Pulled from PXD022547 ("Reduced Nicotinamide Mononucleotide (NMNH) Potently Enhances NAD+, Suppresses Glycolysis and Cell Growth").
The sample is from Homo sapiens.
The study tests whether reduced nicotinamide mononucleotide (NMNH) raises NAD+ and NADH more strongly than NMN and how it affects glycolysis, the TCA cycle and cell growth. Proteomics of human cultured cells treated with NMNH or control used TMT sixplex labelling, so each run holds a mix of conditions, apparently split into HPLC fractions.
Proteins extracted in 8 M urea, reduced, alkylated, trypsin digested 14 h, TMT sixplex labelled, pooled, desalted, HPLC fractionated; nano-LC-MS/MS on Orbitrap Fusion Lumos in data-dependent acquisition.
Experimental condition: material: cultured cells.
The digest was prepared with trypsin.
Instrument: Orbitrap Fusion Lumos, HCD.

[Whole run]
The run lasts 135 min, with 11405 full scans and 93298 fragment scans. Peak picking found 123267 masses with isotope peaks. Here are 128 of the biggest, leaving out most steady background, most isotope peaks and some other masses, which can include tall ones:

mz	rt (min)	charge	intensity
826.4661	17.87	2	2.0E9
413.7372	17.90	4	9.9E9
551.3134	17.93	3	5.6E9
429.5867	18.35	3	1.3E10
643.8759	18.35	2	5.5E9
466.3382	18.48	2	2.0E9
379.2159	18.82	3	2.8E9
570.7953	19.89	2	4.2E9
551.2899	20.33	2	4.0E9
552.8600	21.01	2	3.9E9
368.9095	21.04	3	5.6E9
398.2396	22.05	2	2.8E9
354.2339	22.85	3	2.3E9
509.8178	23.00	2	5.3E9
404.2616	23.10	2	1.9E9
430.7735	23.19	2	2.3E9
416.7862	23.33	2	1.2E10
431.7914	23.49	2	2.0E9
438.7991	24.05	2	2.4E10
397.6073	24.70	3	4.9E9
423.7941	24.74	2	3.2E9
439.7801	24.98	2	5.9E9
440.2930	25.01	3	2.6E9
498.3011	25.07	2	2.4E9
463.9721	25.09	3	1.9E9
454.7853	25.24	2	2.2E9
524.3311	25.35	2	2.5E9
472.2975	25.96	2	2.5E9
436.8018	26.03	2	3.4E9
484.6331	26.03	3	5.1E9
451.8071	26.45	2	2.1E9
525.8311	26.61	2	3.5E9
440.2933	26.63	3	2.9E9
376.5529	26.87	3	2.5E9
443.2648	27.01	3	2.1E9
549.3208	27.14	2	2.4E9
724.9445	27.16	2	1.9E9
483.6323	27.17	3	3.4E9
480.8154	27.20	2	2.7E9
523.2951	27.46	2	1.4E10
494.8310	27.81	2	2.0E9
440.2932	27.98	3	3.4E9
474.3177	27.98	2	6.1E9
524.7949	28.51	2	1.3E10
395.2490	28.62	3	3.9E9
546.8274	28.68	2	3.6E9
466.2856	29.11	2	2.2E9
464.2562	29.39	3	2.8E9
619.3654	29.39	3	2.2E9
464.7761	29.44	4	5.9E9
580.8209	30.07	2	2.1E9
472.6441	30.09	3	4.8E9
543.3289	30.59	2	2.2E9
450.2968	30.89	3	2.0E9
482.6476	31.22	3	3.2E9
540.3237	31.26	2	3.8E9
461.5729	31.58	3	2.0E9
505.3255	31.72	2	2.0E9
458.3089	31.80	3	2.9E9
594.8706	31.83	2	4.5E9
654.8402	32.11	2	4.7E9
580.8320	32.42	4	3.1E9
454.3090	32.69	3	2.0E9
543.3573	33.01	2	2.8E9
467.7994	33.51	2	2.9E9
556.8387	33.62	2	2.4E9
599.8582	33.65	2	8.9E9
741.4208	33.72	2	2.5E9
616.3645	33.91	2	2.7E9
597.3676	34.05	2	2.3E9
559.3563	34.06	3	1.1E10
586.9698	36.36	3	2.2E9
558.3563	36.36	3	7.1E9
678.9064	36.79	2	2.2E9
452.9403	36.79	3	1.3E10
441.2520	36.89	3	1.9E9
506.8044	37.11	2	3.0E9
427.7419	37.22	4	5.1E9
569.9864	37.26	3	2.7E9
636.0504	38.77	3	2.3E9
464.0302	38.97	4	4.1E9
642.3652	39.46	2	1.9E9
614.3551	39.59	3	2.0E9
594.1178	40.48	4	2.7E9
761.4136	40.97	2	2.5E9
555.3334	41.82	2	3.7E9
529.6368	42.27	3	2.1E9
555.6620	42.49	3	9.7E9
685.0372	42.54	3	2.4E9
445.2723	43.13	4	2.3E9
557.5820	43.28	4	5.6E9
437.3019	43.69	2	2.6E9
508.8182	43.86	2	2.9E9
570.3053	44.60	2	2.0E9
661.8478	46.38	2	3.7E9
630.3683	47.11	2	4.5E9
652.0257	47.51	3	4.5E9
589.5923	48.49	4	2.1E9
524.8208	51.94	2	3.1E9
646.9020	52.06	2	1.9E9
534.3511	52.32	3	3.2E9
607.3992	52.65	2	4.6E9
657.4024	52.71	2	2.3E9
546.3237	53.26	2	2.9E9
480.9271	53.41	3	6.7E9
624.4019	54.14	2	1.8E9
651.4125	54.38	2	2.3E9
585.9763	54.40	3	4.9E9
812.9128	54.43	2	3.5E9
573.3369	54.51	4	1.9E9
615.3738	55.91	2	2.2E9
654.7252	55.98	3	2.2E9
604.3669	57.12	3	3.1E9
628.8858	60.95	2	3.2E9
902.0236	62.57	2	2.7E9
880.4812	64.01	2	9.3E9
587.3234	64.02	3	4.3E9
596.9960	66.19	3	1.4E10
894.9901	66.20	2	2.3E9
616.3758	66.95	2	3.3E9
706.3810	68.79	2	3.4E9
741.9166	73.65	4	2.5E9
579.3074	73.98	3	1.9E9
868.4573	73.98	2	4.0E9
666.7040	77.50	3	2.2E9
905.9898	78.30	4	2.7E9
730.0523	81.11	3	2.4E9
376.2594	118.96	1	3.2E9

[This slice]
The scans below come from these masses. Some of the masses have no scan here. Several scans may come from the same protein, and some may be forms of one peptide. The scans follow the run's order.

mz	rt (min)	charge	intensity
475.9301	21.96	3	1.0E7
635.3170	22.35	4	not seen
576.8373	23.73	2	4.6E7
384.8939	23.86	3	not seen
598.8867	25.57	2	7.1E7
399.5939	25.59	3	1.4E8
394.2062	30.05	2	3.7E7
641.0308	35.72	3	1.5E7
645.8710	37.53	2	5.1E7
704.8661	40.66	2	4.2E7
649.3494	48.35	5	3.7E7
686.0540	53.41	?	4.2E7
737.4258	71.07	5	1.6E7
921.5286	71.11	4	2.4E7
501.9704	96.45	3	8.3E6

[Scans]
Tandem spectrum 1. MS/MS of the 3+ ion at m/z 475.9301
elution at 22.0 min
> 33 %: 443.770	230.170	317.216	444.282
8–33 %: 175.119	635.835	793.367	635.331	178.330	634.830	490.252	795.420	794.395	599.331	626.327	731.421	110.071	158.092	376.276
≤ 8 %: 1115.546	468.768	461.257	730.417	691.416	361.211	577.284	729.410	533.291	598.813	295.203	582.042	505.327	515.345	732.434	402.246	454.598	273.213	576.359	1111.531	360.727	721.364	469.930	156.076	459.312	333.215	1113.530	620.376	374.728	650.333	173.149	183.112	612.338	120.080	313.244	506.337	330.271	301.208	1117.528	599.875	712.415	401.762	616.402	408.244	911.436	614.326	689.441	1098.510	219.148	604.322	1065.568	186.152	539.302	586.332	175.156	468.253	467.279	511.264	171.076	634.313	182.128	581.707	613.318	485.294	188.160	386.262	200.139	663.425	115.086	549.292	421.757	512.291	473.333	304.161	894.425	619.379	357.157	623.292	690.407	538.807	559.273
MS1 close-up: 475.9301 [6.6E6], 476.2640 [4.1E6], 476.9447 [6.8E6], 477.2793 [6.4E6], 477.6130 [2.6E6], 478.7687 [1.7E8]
Rank 1: (tmt)-MESTDTK(tmt)R
Chance of being right: 99%
Fragment ions:
y1: 175.119
y3++: 317.216
y4++: 374.728
y6++: 468.768
y7: 1065.568
y7++: 533.291
b1: 361.211
b2: 490.252
b3: 577.284
b5: 793.367
b7++: 626.327
y1-NH3: 158.092
y2-NH3: 515.345
y3-NH3: 616.402
y4-NH3: 731.421
b3-H2O: 559.273
a1: 333.215
a3: 549.292
precursor-H2O+++: 469.930
intact tag: 230.170

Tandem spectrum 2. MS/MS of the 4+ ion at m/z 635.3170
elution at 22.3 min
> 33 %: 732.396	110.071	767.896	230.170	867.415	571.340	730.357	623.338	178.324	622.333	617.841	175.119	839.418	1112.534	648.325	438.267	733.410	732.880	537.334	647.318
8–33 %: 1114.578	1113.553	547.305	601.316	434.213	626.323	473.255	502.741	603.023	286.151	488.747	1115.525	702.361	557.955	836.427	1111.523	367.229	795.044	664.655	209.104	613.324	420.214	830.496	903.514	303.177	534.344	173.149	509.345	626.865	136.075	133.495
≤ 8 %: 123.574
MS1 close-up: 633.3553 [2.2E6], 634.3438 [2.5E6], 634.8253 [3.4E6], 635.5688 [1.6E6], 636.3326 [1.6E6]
Rank 1: (tmt)-NEQEHHAGGDSQK(tmt)DIMQR
Chance of being right: 99%
Fragment ions:
y1: 175.119
y2: 303.177
y3: 434.213
y4: 547.305
y8++: 617.841
y12++: 767.896
y13++: 836.427
y13+++: 557.955
b2: 473.255
b3: 601.316
b4: 730.357
b5: 867.415
b6++: 502.741
b13+++: 626.323
b14+++: 664.655
b15+++: 702.361
y2-NH3: 286.151
a5: 839.418
int HA: 209.104
imm. H: 110.071
intact tag: 230.170

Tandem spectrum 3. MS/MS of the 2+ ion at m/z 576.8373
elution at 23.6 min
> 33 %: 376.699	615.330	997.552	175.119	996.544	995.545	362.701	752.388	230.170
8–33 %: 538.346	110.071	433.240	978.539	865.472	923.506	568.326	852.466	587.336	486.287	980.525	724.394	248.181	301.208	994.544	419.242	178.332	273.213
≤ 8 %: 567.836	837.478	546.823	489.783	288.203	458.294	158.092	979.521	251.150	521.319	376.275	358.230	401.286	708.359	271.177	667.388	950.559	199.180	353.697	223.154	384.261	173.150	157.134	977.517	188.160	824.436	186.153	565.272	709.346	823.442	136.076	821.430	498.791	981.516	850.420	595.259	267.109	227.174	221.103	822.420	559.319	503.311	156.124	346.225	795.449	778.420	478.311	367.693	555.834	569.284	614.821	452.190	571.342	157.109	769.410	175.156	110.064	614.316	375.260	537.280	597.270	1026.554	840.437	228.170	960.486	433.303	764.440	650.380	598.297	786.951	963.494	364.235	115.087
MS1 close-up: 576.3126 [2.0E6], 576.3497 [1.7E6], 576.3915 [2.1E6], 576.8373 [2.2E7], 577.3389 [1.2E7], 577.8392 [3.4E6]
Rank 1: (tmt)-AGQEHLLR
Chance of being right: 99%
Fragment ions:
y1: 175.119
y2: 288.203
y3: 401.286
y4: 538.346
y5: 667.388
y6: 795.449
y7: 852.466
b1: 301.208
b2: 358.230
b3: 486.287
b4: 615.330
b5: 752.388
b5++: 376.699
b6: 865.472
b6++: 433.240
b7++: 489.783
y1-H2O: 157.109
y1-NH3: 158.092
y2-NH3: 271.177
y3-NH3: 384.261
y4-NH3: 521.319
y6-NH3: 778.420
b5-H2O++: 367.693
a1: 273.213
a3: 458.294
a4: 587.336
a5: 724.394
a6: 837.478
precursor-H2O++: 567.836
precursor-NH3++: 568.326
int LL-CO: 199.180
int HL-CO: 223.154
int LL: 227.174
int HL: 251.150
int EH: 267.109
int HLL: 364.235
int GQEH: 452.190
imm. H: 110.071
intact tag: 230.170

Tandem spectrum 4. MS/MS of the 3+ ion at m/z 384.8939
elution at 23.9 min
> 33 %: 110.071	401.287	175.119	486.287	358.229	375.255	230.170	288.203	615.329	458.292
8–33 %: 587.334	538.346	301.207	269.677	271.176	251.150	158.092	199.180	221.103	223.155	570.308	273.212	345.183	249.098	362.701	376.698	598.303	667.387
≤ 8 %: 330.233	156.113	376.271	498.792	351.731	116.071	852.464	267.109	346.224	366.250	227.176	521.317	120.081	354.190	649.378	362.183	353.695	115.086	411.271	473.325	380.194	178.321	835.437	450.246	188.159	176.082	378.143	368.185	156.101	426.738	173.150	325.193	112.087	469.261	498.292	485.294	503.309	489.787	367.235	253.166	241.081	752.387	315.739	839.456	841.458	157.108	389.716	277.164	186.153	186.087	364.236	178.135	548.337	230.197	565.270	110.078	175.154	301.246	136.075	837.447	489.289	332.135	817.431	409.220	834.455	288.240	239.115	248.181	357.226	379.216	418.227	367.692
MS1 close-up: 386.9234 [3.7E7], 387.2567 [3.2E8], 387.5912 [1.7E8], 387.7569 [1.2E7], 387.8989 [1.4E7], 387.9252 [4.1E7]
Same neutral mass as scan 3, at another charge and at about the same time. Recurring here: scan 3's b5++, b7++, y1, y2, y3, y4, y5 and y7.
Rank 1: (tmt)-AGQEHLLR
Chance of being right: 99%
Fragment ions:
y1: 175.119
y2: 288.203
y3: 401.287
y4: 538.346
y4++: 269.677
y5: 667.387
y7: 852.464
y7++: 426.738
b1: 301.207
b2: 358.229
b3: 486.287
b4: 615.329
b5: 752.387
b5++: 376.698
b7++: 489.787
y1-H2O: 157.108
y1-NH3: 158.092
y2-NH3: 271.176
y4-NH3: 521.317
y5-H2O: 649.378
y5-H2O++: 325.193
y6-NH3++: 389.716
y7-H2O: 834.455
y7-NH3: 835.437
y7-NH3++: 418.227
b3-NH3: 469.261
b4-NH3: 598.303
b5-H2O++: 367.692
b5-NH3++: 368.185
a1: 273.212
a2: 330.233
a3: 458.292
a4: 587.334
precursor-NH3+++: 379.216
int GQ: 186.087
int LL-CO: 199.180
int HL-CO: 223.155
int LL: 227.176
int EH-CO: 239.115
int EH-H2O: 249.098
int HL: 251.150
int EH: 267.109
int EHL-H2O: 362.183
int HLL: 364.236
int EHL: 380.194
imm. H: 110.071
imm. R-NH3: 112.087
intact tag: 230.170

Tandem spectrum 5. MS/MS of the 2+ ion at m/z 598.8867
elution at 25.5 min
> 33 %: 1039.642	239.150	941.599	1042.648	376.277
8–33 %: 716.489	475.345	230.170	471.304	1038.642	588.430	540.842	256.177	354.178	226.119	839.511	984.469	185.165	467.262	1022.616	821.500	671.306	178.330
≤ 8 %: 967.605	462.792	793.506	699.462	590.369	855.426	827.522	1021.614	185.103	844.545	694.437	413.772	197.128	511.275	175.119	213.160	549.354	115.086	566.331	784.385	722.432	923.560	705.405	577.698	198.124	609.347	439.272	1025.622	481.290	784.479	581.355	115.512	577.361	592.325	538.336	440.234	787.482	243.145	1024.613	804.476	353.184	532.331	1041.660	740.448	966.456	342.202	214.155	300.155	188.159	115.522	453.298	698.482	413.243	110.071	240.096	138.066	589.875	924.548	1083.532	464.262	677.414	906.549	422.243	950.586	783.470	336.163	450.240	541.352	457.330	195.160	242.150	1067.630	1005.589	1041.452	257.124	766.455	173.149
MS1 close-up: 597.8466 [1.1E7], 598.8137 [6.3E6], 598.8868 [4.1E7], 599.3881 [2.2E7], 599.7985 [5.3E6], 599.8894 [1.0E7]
Rank 1: VRPQQLVK(tmt)
Chance of being right: 99%
Fragment ions:
y1: 376.277
y2: 475.345
y3: 588.430
y4: 716.489
y5: 844.545
y6: 941.599
y6++: 471.304
y7++: 549.354
b2: 256.177
b4: 481.290
b5: 609.347
b6: 722.432
b7: 821.500
y4-H2O: 698.482
y4-NH3: 699.462
y5-NH3: 827.522
y6-NH3++: 462.792
y7-NH3++: 540.842
b2-NH3: 239.150
b4-NH3: 464.262
b5-NH3: 592.325
b6-NH3: 705.405
b7-NH3: 804.476
a5: 581.355
a6: 694.437
a7: 793.506
int LV-CO: 185.165
int PQ-CO: 198.124
int LV: 213.160
int QL-CO: 214.155
int PQ: 226.119
int QL: 242.150
int QQ: 257.124
int PQQ: 354.178
int PQQL: 467.262
int PQQLV: 566.331
intact tag: 230.170

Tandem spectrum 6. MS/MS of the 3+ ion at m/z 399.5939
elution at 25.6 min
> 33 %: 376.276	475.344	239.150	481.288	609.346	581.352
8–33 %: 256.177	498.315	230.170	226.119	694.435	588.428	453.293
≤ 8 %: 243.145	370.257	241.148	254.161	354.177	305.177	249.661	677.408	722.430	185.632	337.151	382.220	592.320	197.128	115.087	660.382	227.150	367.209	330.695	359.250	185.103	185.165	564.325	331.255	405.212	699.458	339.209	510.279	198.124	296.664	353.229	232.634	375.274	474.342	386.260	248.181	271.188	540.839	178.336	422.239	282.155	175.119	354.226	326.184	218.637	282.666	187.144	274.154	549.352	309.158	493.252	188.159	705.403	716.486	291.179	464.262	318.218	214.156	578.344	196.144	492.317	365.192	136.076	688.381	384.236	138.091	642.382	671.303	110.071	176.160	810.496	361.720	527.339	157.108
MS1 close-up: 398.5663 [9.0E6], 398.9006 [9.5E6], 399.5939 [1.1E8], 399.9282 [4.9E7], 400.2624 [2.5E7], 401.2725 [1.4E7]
The same neutral mass as scan 5, in a different charge state and at about the same time. Recurring here: that scan's b4, b5, b6, y1, y2, y3, y4 and y7++.
Rank 1: VRPQQLVK(tmt)
Chance of being right: 99%
Fragment ions:
y1: 376.276
y2: 475.344
y3: 588.428
y4: 716.486
y7++: 549.352
b2: 256.177
b3: 353.229
b4: 481.288
b4++: 241.148
b5: 609.346
b5++: 305.177
b6: 722.430
b6++: 361.720
y1-NH3: 359.250
y4-NH3: 699.458
y7-NH3++: 540.839
b2-NH3: 239.150
b4-NH3: 464.262
b4-NH3++: 232.634
b5-NH3: 592.320
b5-NH3++: 296.664
b6-NH3: 705.403
a4: 453.293
a5: 581.352
a6: 694.435
int PQ-CO: 198.124
int PQ: 226.119
int RP: 254.161
int PQQ: 354.177
int RPQ: 382.220
int RPQQ: 510.279
intact tag: 230.170

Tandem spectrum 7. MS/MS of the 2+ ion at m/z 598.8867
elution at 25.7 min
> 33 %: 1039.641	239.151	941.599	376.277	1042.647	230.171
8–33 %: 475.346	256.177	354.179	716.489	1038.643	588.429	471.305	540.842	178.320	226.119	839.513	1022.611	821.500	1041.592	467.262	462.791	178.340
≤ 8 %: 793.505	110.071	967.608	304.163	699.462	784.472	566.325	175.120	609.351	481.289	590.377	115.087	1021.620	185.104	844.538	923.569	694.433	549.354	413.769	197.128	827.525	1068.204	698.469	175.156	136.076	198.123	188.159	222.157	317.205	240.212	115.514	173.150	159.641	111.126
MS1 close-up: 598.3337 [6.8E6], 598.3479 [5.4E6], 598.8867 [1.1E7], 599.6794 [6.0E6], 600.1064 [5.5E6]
Same precursor as scan 5 and at about the same time. Recurring here: that scan's b7, y1, y2, y3, y4, y6, y6++ and y7++.
Rank 1: VRPQQLVK(tmt)
Chance of being right: 99%
Fragment ions:
y1: 376.277
y2: 475.346
y3: 588.429
y4: 716.489
y6: 941.599
y6++: 471.305
y7++: 549.354
b2: 256.177
b4: 481.289
b5: 609.351
b7: 821.500
y4-NH3: 699.462
y5-NH3: 827.525
y6-NH3++: 462.791
y7-NH3++: 540.842
b2-NH3: 239.151
a7: 793.505
precursor-NH3++: 590.377
int PQ-CO: 198.123
int PQ: 226.119
int PQQ: 354.179
int PQQL: 467.262
intact tag: 230.171

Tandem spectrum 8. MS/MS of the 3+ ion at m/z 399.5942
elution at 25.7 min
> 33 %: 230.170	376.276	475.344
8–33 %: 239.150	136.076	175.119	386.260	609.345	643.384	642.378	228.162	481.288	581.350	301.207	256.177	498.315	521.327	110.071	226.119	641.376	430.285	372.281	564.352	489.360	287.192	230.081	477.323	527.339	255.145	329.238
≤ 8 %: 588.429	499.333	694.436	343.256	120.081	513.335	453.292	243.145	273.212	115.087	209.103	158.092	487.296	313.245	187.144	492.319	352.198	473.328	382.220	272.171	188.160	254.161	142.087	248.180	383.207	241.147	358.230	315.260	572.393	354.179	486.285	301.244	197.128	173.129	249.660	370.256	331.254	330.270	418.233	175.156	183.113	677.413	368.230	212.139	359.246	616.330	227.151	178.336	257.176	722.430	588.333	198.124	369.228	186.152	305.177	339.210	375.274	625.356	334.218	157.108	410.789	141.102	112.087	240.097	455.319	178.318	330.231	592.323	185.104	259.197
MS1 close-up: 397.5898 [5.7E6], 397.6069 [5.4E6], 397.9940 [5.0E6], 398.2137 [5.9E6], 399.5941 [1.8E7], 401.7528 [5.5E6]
Same precursor as scan 6 and at about the same time. The peaks in common include scan 6's b4, b4++, b5, b5++, b6, y1, y2 and y3.
Rank 1: VRPQQLVK(tmt)
Chance of being right: 95%
Fragment ions:
y1: 376.276
y2: 475.344
y3: 588.429
b2: 256.177
b4: 481.288
b4++: 241.147
b5: 609.345
b5++: 305.177
b6: 722.430
y1-NH3: 359.246
b2-NH3: 239.150
b2-NH3++: 120.081
b5-NH3: 592.323
a4: 453.292
a5: 581.350
a6: 694.436
int PQQ: 354.179
int RPQ: 382.220
imm. R-NH3: 112.087
intact tag: 230.170

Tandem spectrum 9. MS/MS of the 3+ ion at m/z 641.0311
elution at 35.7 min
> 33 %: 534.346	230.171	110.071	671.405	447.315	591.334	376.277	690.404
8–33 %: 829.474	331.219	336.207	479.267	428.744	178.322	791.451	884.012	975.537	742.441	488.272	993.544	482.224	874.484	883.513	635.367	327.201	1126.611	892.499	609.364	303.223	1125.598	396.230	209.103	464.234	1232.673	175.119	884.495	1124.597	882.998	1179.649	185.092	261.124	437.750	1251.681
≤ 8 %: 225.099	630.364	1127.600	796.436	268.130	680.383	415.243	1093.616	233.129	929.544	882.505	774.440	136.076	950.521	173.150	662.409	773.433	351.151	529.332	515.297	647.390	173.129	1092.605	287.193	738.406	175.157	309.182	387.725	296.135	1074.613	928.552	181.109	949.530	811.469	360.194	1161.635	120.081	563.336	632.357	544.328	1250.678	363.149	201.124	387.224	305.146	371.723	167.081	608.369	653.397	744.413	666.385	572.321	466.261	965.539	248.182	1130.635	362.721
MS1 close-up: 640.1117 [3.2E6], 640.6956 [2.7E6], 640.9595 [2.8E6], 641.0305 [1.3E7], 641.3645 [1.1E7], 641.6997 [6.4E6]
Rank 1: (tmt)-TPYVTTTVSAHSAK(tmt)
Chance of being right: 99%
Fragment ions:
y1: 376.277
y2: 447.315
y3: 534.346
y4: 671.405
y4++: 336.207
y5: 742.441
y5++: 371.723
y6: 829.474
y6++: 415.243
y7: 928.552
y8++: 515.297
y9: 1130.635
b1: 331.219
b3: 591.334
b4: 690.404
b5: 791.451
b6: 892.499
b7: 993.544
b8: 1092.605
b9: 1179.649
b10: 1250.678
y4-H2O: 653.397
y4-H2O++: 327.201
y5-H2O++: 362.721
y6-H2O: 811.469
y12-H2O++: 738.406
b5-H2O: 773.433
b6-H2O: 874.484
b7-H2O: 975.537
b8-H2O: 1074.613
b9-H2O: 1161.635
b10-H2O: 1232.673
a1: 303.223
a3: 563.336
a4: 662.409
int VT-CO: 173.129
int AH-CO: 181.109
int VT: 201.124
int AH: 209.103
int HS: 225.099
int PY-CO: 233.129
int PY: 261.124
int SAH: 296.135
int PYV: 360.194
imm. H: 110.071
imm. Y: 136.076
intact tag: 230.171
b8 M+1: 1093.616

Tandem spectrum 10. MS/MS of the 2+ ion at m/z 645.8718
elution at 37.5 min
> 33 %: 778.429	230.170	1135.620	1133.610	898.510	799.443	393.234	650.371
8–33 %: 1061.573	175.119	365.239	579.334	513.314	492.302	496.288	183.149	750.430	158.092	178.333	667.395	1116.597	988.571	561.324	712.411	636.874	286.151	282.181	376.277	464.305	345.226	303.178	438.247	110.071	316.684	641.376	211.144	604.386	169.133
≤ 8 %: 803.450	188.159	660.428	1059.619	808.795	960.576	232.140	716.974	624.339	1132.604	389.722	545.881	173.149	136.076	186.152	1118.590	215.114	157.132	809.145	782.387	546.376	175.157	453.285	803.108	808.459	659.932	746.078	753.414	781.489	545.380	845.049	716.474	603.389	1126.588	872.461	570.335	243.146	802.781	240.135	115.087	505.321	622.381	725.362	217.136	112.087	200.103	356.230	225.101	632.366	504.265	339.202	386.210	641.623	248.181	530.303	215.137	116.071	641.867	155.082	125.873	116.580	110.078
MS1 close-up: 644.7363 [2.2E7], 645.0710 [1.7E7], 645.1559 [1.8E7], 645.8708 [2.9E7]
Rank 1: (tmt)-YVSAQPLAGR
Chance of being right: 99%
Fragment ions:
y1: 175.119
y2: 232.140
y3: 303.178
y5: 513.314
y6: 641.376
y7: 712.411
y8: 799.443
y9: 898.510
b1: 393.234
b2: 492.302
b3: 579.334
b4: 650.371
b5: 778.429
b7: 988.571
y1-NH3: 158.092
y2-NH3: 215.114
y3-NH3: 286.151
y5-NH3: 496.288
b3-H2O: 561.324
b4-H2O: 632.366
a1: 365.239
a2: 464.305
a4: 622.381
a5: 750.430
a7: 960.576
int PL-CO: 183.149
int AQ: 200.103
int PL: 211.144
int PLA: 282.181
int QPL: 339.202
imm. R-NH3: 112.087
imm. Y: 136.076
intact tag: 230.170

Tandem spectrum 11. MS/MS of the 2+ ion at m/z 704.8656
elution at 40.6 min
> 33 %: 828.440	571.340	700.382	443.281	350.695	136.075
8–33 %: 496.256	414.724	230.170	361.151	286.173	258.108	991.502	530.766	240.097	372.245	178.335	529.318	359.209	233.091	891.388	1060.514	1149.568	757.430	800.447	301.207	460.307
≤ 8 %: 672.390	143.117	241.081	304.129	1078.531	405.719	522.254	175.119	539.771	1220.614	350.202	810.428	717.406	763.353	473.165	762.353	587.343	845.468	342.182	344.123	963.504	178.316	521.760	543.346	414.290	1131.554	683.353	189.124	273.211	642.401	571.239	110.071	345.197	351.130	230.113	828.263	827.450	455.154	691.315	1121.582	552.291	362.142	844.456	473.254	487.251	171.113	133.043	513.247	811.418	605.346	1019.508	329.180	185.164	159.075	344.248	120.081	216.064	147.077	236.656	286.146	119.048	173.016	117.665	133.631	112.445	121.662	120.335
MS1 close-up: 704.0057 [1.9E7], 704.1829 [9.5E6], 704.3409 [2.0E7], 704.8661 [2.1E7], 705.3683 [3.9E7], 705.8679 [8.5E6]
Rank 1: (tmt)-AAAQEQYSAAVA
Chance of being right: 99%
Fragment ions:
y2: 189.124
b1: 301.207
b2: 372.245
b3: 443.281
b4: 571.340
b5: 700.382
b6: 828.440
b7: 991.502
b8: 1078.531
b9: 1149.568
b10: 1220.614
y2-H2O: 171.113
b5-NH3: 683.353
b6-H2O: 810.428
b6-NH3: 811.418
b8-H2O: 1060.514
b9-H2O: 1131.554
a1: 273.211
a2: 344.248
a4: 543.346
a5: 672.390
a6: 800.447
a7: 963.504
a9: 1121.582
int SA: 159.075
int SAA: 230.113
int QE-H2O: 240.097
int QE: 258.108
int SAAV: 329.180
imm. Y: 136.075
intact tag: 230.170

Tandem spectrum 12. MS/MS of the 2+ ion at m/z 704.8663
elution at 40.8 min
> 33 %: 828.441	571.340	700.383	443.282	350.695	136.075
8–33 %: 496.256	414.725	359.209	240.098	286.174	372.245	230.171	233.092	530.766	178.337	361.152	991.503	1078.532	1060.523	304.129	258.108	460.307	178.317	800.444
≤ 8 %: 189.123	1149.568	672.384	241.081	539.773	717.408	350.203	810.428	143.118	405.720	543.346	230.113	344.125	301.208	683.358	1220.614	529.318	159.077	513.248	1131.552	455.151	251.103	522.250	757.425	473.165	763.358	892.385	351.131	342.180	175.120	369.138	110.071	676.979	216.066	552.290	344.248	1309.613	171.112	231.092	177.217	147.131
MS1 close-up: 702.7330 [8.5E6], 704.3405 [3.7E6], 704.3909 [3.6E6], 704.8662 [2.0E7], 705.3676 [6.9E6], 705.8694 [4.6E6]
Same precursor as scan 11 and at about the same time. Shared peaks include scan 11's b4, b5, b6, b7, b8, b9, b10 and y2.
Rank 1: (tmt)-AAAQEQYSAAVA
Chance of being right: 99%
Fragment ions:
y2: 189.123
b1: 301.208
b2: 372.245
b3: 443.282
b4: 571.340
b5: 700.383
b6: 828.441
b7: 991.503
b8: 1078.532
b9: 1149.568
b10: 1220.614
y2-H2O: 171.112
b5-NH3: 683.358
b6-H2O: 810.428
b8-H2O: 1060.523
a2: 344.248
a4: 543.346
a5: 672.384
a6: 800.444
int SA: 159.077
int SAA: 230.113
int YS-H2O: 233.092
int QE-H2O: 240.098
int YS: 251.103
int QE: 258.108
imm. Y: 136.075
intact tag: 230.171

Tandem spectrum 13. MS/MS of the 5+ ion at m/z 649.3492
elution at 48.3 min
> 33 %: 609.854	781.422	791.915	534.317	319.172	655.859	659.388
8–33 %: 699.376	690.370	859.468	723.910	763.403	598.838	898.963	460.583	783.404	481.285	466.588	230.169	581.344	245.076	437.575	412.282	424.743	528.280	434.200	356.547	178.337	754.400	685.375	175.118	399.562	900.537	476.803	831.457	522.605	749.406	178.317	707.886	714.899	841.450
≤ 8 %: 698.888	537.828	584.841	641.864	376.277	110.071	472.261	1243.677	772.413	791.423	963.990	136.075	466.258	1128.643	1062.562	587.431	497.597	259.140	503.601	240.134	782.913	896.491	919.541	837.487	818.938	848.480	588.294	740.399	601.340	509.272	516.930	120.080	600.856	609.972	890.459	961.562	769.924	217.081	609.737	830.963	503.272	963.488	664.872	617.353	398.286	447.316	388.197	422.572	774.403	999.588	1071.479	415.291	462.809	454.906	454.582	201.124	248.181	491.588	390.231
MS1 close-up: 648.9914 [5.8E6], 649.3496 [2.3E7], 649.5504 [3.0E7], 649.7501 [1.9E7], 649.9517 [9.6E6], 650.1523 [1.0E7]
Rank 1: unassigned

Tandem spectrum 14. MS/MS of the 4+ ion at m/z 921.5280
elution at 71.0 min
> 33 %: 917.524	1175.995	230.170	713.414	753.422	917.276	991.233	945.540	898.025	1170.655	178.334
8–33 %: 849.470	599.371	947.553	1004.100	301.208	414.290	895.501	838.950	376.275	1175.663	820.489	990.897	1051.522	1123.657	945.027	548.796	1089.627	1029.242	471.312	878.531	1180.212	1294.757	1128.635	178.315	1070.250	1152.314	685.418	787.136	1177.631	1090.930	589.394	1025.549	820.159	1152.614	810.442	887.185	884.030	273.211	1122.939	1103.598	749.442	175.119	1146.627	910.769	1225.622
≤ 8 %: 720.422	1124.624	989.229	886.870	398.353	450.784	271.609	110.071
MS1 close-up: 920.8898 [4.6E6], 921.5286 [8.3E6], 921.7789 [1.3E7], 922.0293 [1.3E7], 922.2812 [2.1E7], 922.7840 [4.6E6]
Rank 1: (tmt)-ALGQNPTNAEVLK(tmt)VLGNPK(tmt)SDEMNVK(tmt)
Chance of being right: 99%
Fragment ions:
y1: 376.275
y3: 589.394
y4: 720.422
y5: 849.470
y7: 1051.522
y9++: 753.422
y10++: 810.442
y11++: 838.950
y12++: 895.501
y13++: 945.027
y14++: 1123.657
y14+++: 749.442
y15++: 1180.212
y15+++: 787.136
y16+++: 820.159
y21+++: 990.897
b1: 301.208
b2: 414.290
b3: 471.312
b4: 599.371
b5: 713.414
b8: 1025.549
b10: 1225.622
b13++: 898.025
b14++: 947.553
b15++: 1004.100
b17++: 1089.627
b21+++: 945.540
b24+++: 1070.250
a1: 273.211
a5: 685.418
precursor-NH3++++: 917.276
intact tag: 230.170
y16+++ M+1: 820.489
precursor-NH3++++ M+1: 917.524
y21+++ M+1: 991.233

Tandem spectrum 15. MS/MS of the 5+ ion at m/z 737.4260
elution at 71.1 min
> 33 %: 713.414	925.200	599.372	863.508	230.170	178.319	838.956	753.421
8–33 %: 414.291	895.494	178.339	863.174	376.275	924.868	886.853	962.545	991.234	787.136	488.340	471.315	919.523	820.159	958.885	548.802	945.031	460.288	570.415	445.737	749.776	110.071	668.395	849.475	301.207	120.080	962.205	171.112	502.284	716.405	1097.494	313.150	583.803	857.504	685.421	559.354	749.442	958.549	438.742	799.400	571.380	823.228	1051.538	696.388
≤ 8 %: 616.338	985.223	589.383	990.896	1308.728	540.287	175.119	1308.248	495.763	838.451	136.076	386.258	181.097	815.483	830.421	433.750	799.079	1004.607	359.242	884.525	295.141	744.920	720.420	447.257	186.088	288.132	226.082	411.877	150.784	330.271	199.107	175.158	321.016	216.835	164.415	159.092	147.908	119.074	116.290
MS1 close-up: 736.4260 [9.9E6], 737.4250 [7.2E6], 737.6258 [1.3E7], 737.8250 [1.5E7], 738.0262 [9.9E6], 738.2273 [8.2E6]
Same neutral mass as scan 14, in a different charge state and at about the same time. Shared peaks include that scan's y9++, y11++, y12++, y13++, y14+++, y15+++, y16+++ and y21+++.
Rank 1: (tmt)-ALGQNPTNAEVLK(tmt)VLGNPK(tmt)SDEMNVK(tmt)
Chance of being right: 99%
Fragment ions:
y1: 376.275
y3: 589.383
y4: 720.420
y5: 849.475
y7: 1051.538
y9++: 753.421
y11++: 838.956
y12++: 895.494
y13++: 945.031
y14+++: 749.442
y15+++: 787.136
y16+++: 820.159
y17+++: 863.174
y18+++: 886.853
y19+++: 924.868
y20+++: 958.549
y21+++: 990.896
b1: 301.207
b2: 414.291
b3: 471.315
b4: 599.372
b5: 713.414
b5-NH3: 696.388
a5: 685.421
int LG: 171.112
int PT-H2O: 181.097
int GQ: 186.088
int PT: 199.107
int NPT-H2O: 295.141
int NPT: 313.150
int VLK(tmt): 570.415
intact tag: 230.170
y14+++ M+1: 749.776
y17+++ M+1: 863.508
y20+++ M+1: 958.885
y21+++ M+1: 991.234

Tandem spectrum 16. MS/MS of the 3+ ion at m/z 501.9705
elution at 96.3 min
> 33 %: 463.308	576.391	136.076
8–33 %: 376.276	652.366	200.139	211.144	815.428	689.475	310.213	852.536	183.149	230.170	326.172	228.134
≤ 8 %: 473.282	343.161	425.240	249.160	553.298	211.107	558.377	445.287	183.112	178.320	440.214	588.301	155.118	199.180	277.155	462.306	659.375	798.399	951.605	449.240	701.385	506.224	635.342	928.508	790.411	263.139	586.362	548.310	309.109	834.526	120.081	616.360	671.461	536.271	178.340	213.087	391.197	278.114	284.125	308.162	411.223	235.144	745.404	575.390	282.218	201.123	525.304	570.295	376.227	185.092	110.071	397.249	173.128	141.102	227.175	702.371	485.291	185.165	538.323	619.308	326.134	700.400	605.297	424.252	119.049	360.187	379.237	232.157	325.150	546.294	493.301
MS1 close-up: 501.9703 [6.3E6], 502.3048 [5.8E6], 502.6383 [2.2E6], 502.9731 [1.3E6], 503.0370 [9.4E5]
Rank 1: NLDPLVYLLSK(tmt)
Chance of being right: 99%
Fragment ions:
y1: 376.276
y2: 463.308
y2++: 232.157
y3: 576.391
y4: 689.475
y5: 852.536
y6: 951.605
b2: 228.134
b3: 343.161
b4: 440.214
b5: 553.298
b6: 652.366
b7: 815.428
b8: 928.508
y3-H2O: 558.377
y4-H2O: 671.461
y5-H2O: 834.526
b2-NH3: 211.107
b3-H2O: 325.150
b3-NH3: 326.134
b5-NH3: 536.271
b6-NH3: 635.342
b7-NH3: 798.399
a2: 200.139
a5: 525.304
int LS-CO: 173.128
int LS-H2O: 183.112
int PL-CO: 183.149
int DP-CO: 185.092
int LL-CO: 199.180
int LS: 201.123
int PL: 211.144
int DP: 213.087
int LL: 227.175
int VY-CO: 235.144
int YL-CO: 249.160
int VY: 263.139
int YL: 277.155
int PLV: 310.213
int LDP: 326.172
int DPLV: 425.240
int PLVYL: 586.362
imm. Y: 136.076
intact tag: 230.170

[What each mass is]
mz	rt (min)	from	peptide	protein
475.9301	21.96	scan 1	(tmt)-MESTDTK(tmt)R	YTHDC1
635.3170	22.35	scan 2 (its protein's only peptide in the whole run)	(tmt)-NEQEHHAGGDSQK(tmt)DIMQR	GALNT7 (rests on one peptide)
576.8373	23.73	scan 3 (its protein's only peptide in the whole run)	(tmt)-AGQEHLLR	UAP1 (or a close relative) (rests on one peptide)
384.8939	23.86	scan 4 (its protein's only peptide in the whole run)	(tmt)-AGQEHLLR	UAP1 (or a close relative) (rests on one peptide)
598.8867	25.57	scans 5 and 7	VRPQQLVK(tmt)	ITIH4 of Bos taurus, a contaminant
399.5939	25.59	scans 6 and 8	VRPQQLVK(tmt)	ITIH4 of Bos taurus, a contaminant
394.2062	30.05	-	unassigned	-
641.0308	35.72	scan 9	(tmt)-TPYVTTTVSAHSAK(tmt)	TUBGCP2
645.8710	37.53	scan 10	(tmt)-YVSAQPLAGR	TUBGCP2
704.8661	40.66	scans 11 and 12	(tmt)-AAAQEQYSAAVA	ITIH4 of Bos taurus, a contaminant
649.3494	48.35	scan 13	unassigned	-
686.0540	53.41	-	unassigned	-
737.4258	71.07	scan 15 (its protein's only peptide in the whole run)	(tmt)-ALGQNPTNAEVLK(tmt)VLGNPK(tmt)SDEMNVK(tmt)	MYL6 (rests on one peptide)
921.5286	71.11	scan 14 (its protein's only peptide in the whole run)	(tmt)-ALGQNPTNAEVLK(tmt)VLGNPK(tmt)SDEMNVK(tmt)	MYL6 (rests on one peptide)
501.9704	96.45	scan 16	NLDPLVYLLSK(tmt)	TUBGCP2

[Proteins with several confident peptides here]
- Scans 5, 6, 7, 8, 11 and 12: 2 peptides of Inter-alpha-trypsin inhibitor heavy chain H4 (ITIH4, Q3T052, Bos taurus), a common contaminant. These scans cover residues 100-111 and 164-171 of its 916 residues.
- Scans 9, 10 and 16: 3 peptides of Gamma-tubulin complex component 2 (TUBGCP2, Q9BSJ2). These scans cover residues 37-50, 77-87 and 232-241 of its 902 residues.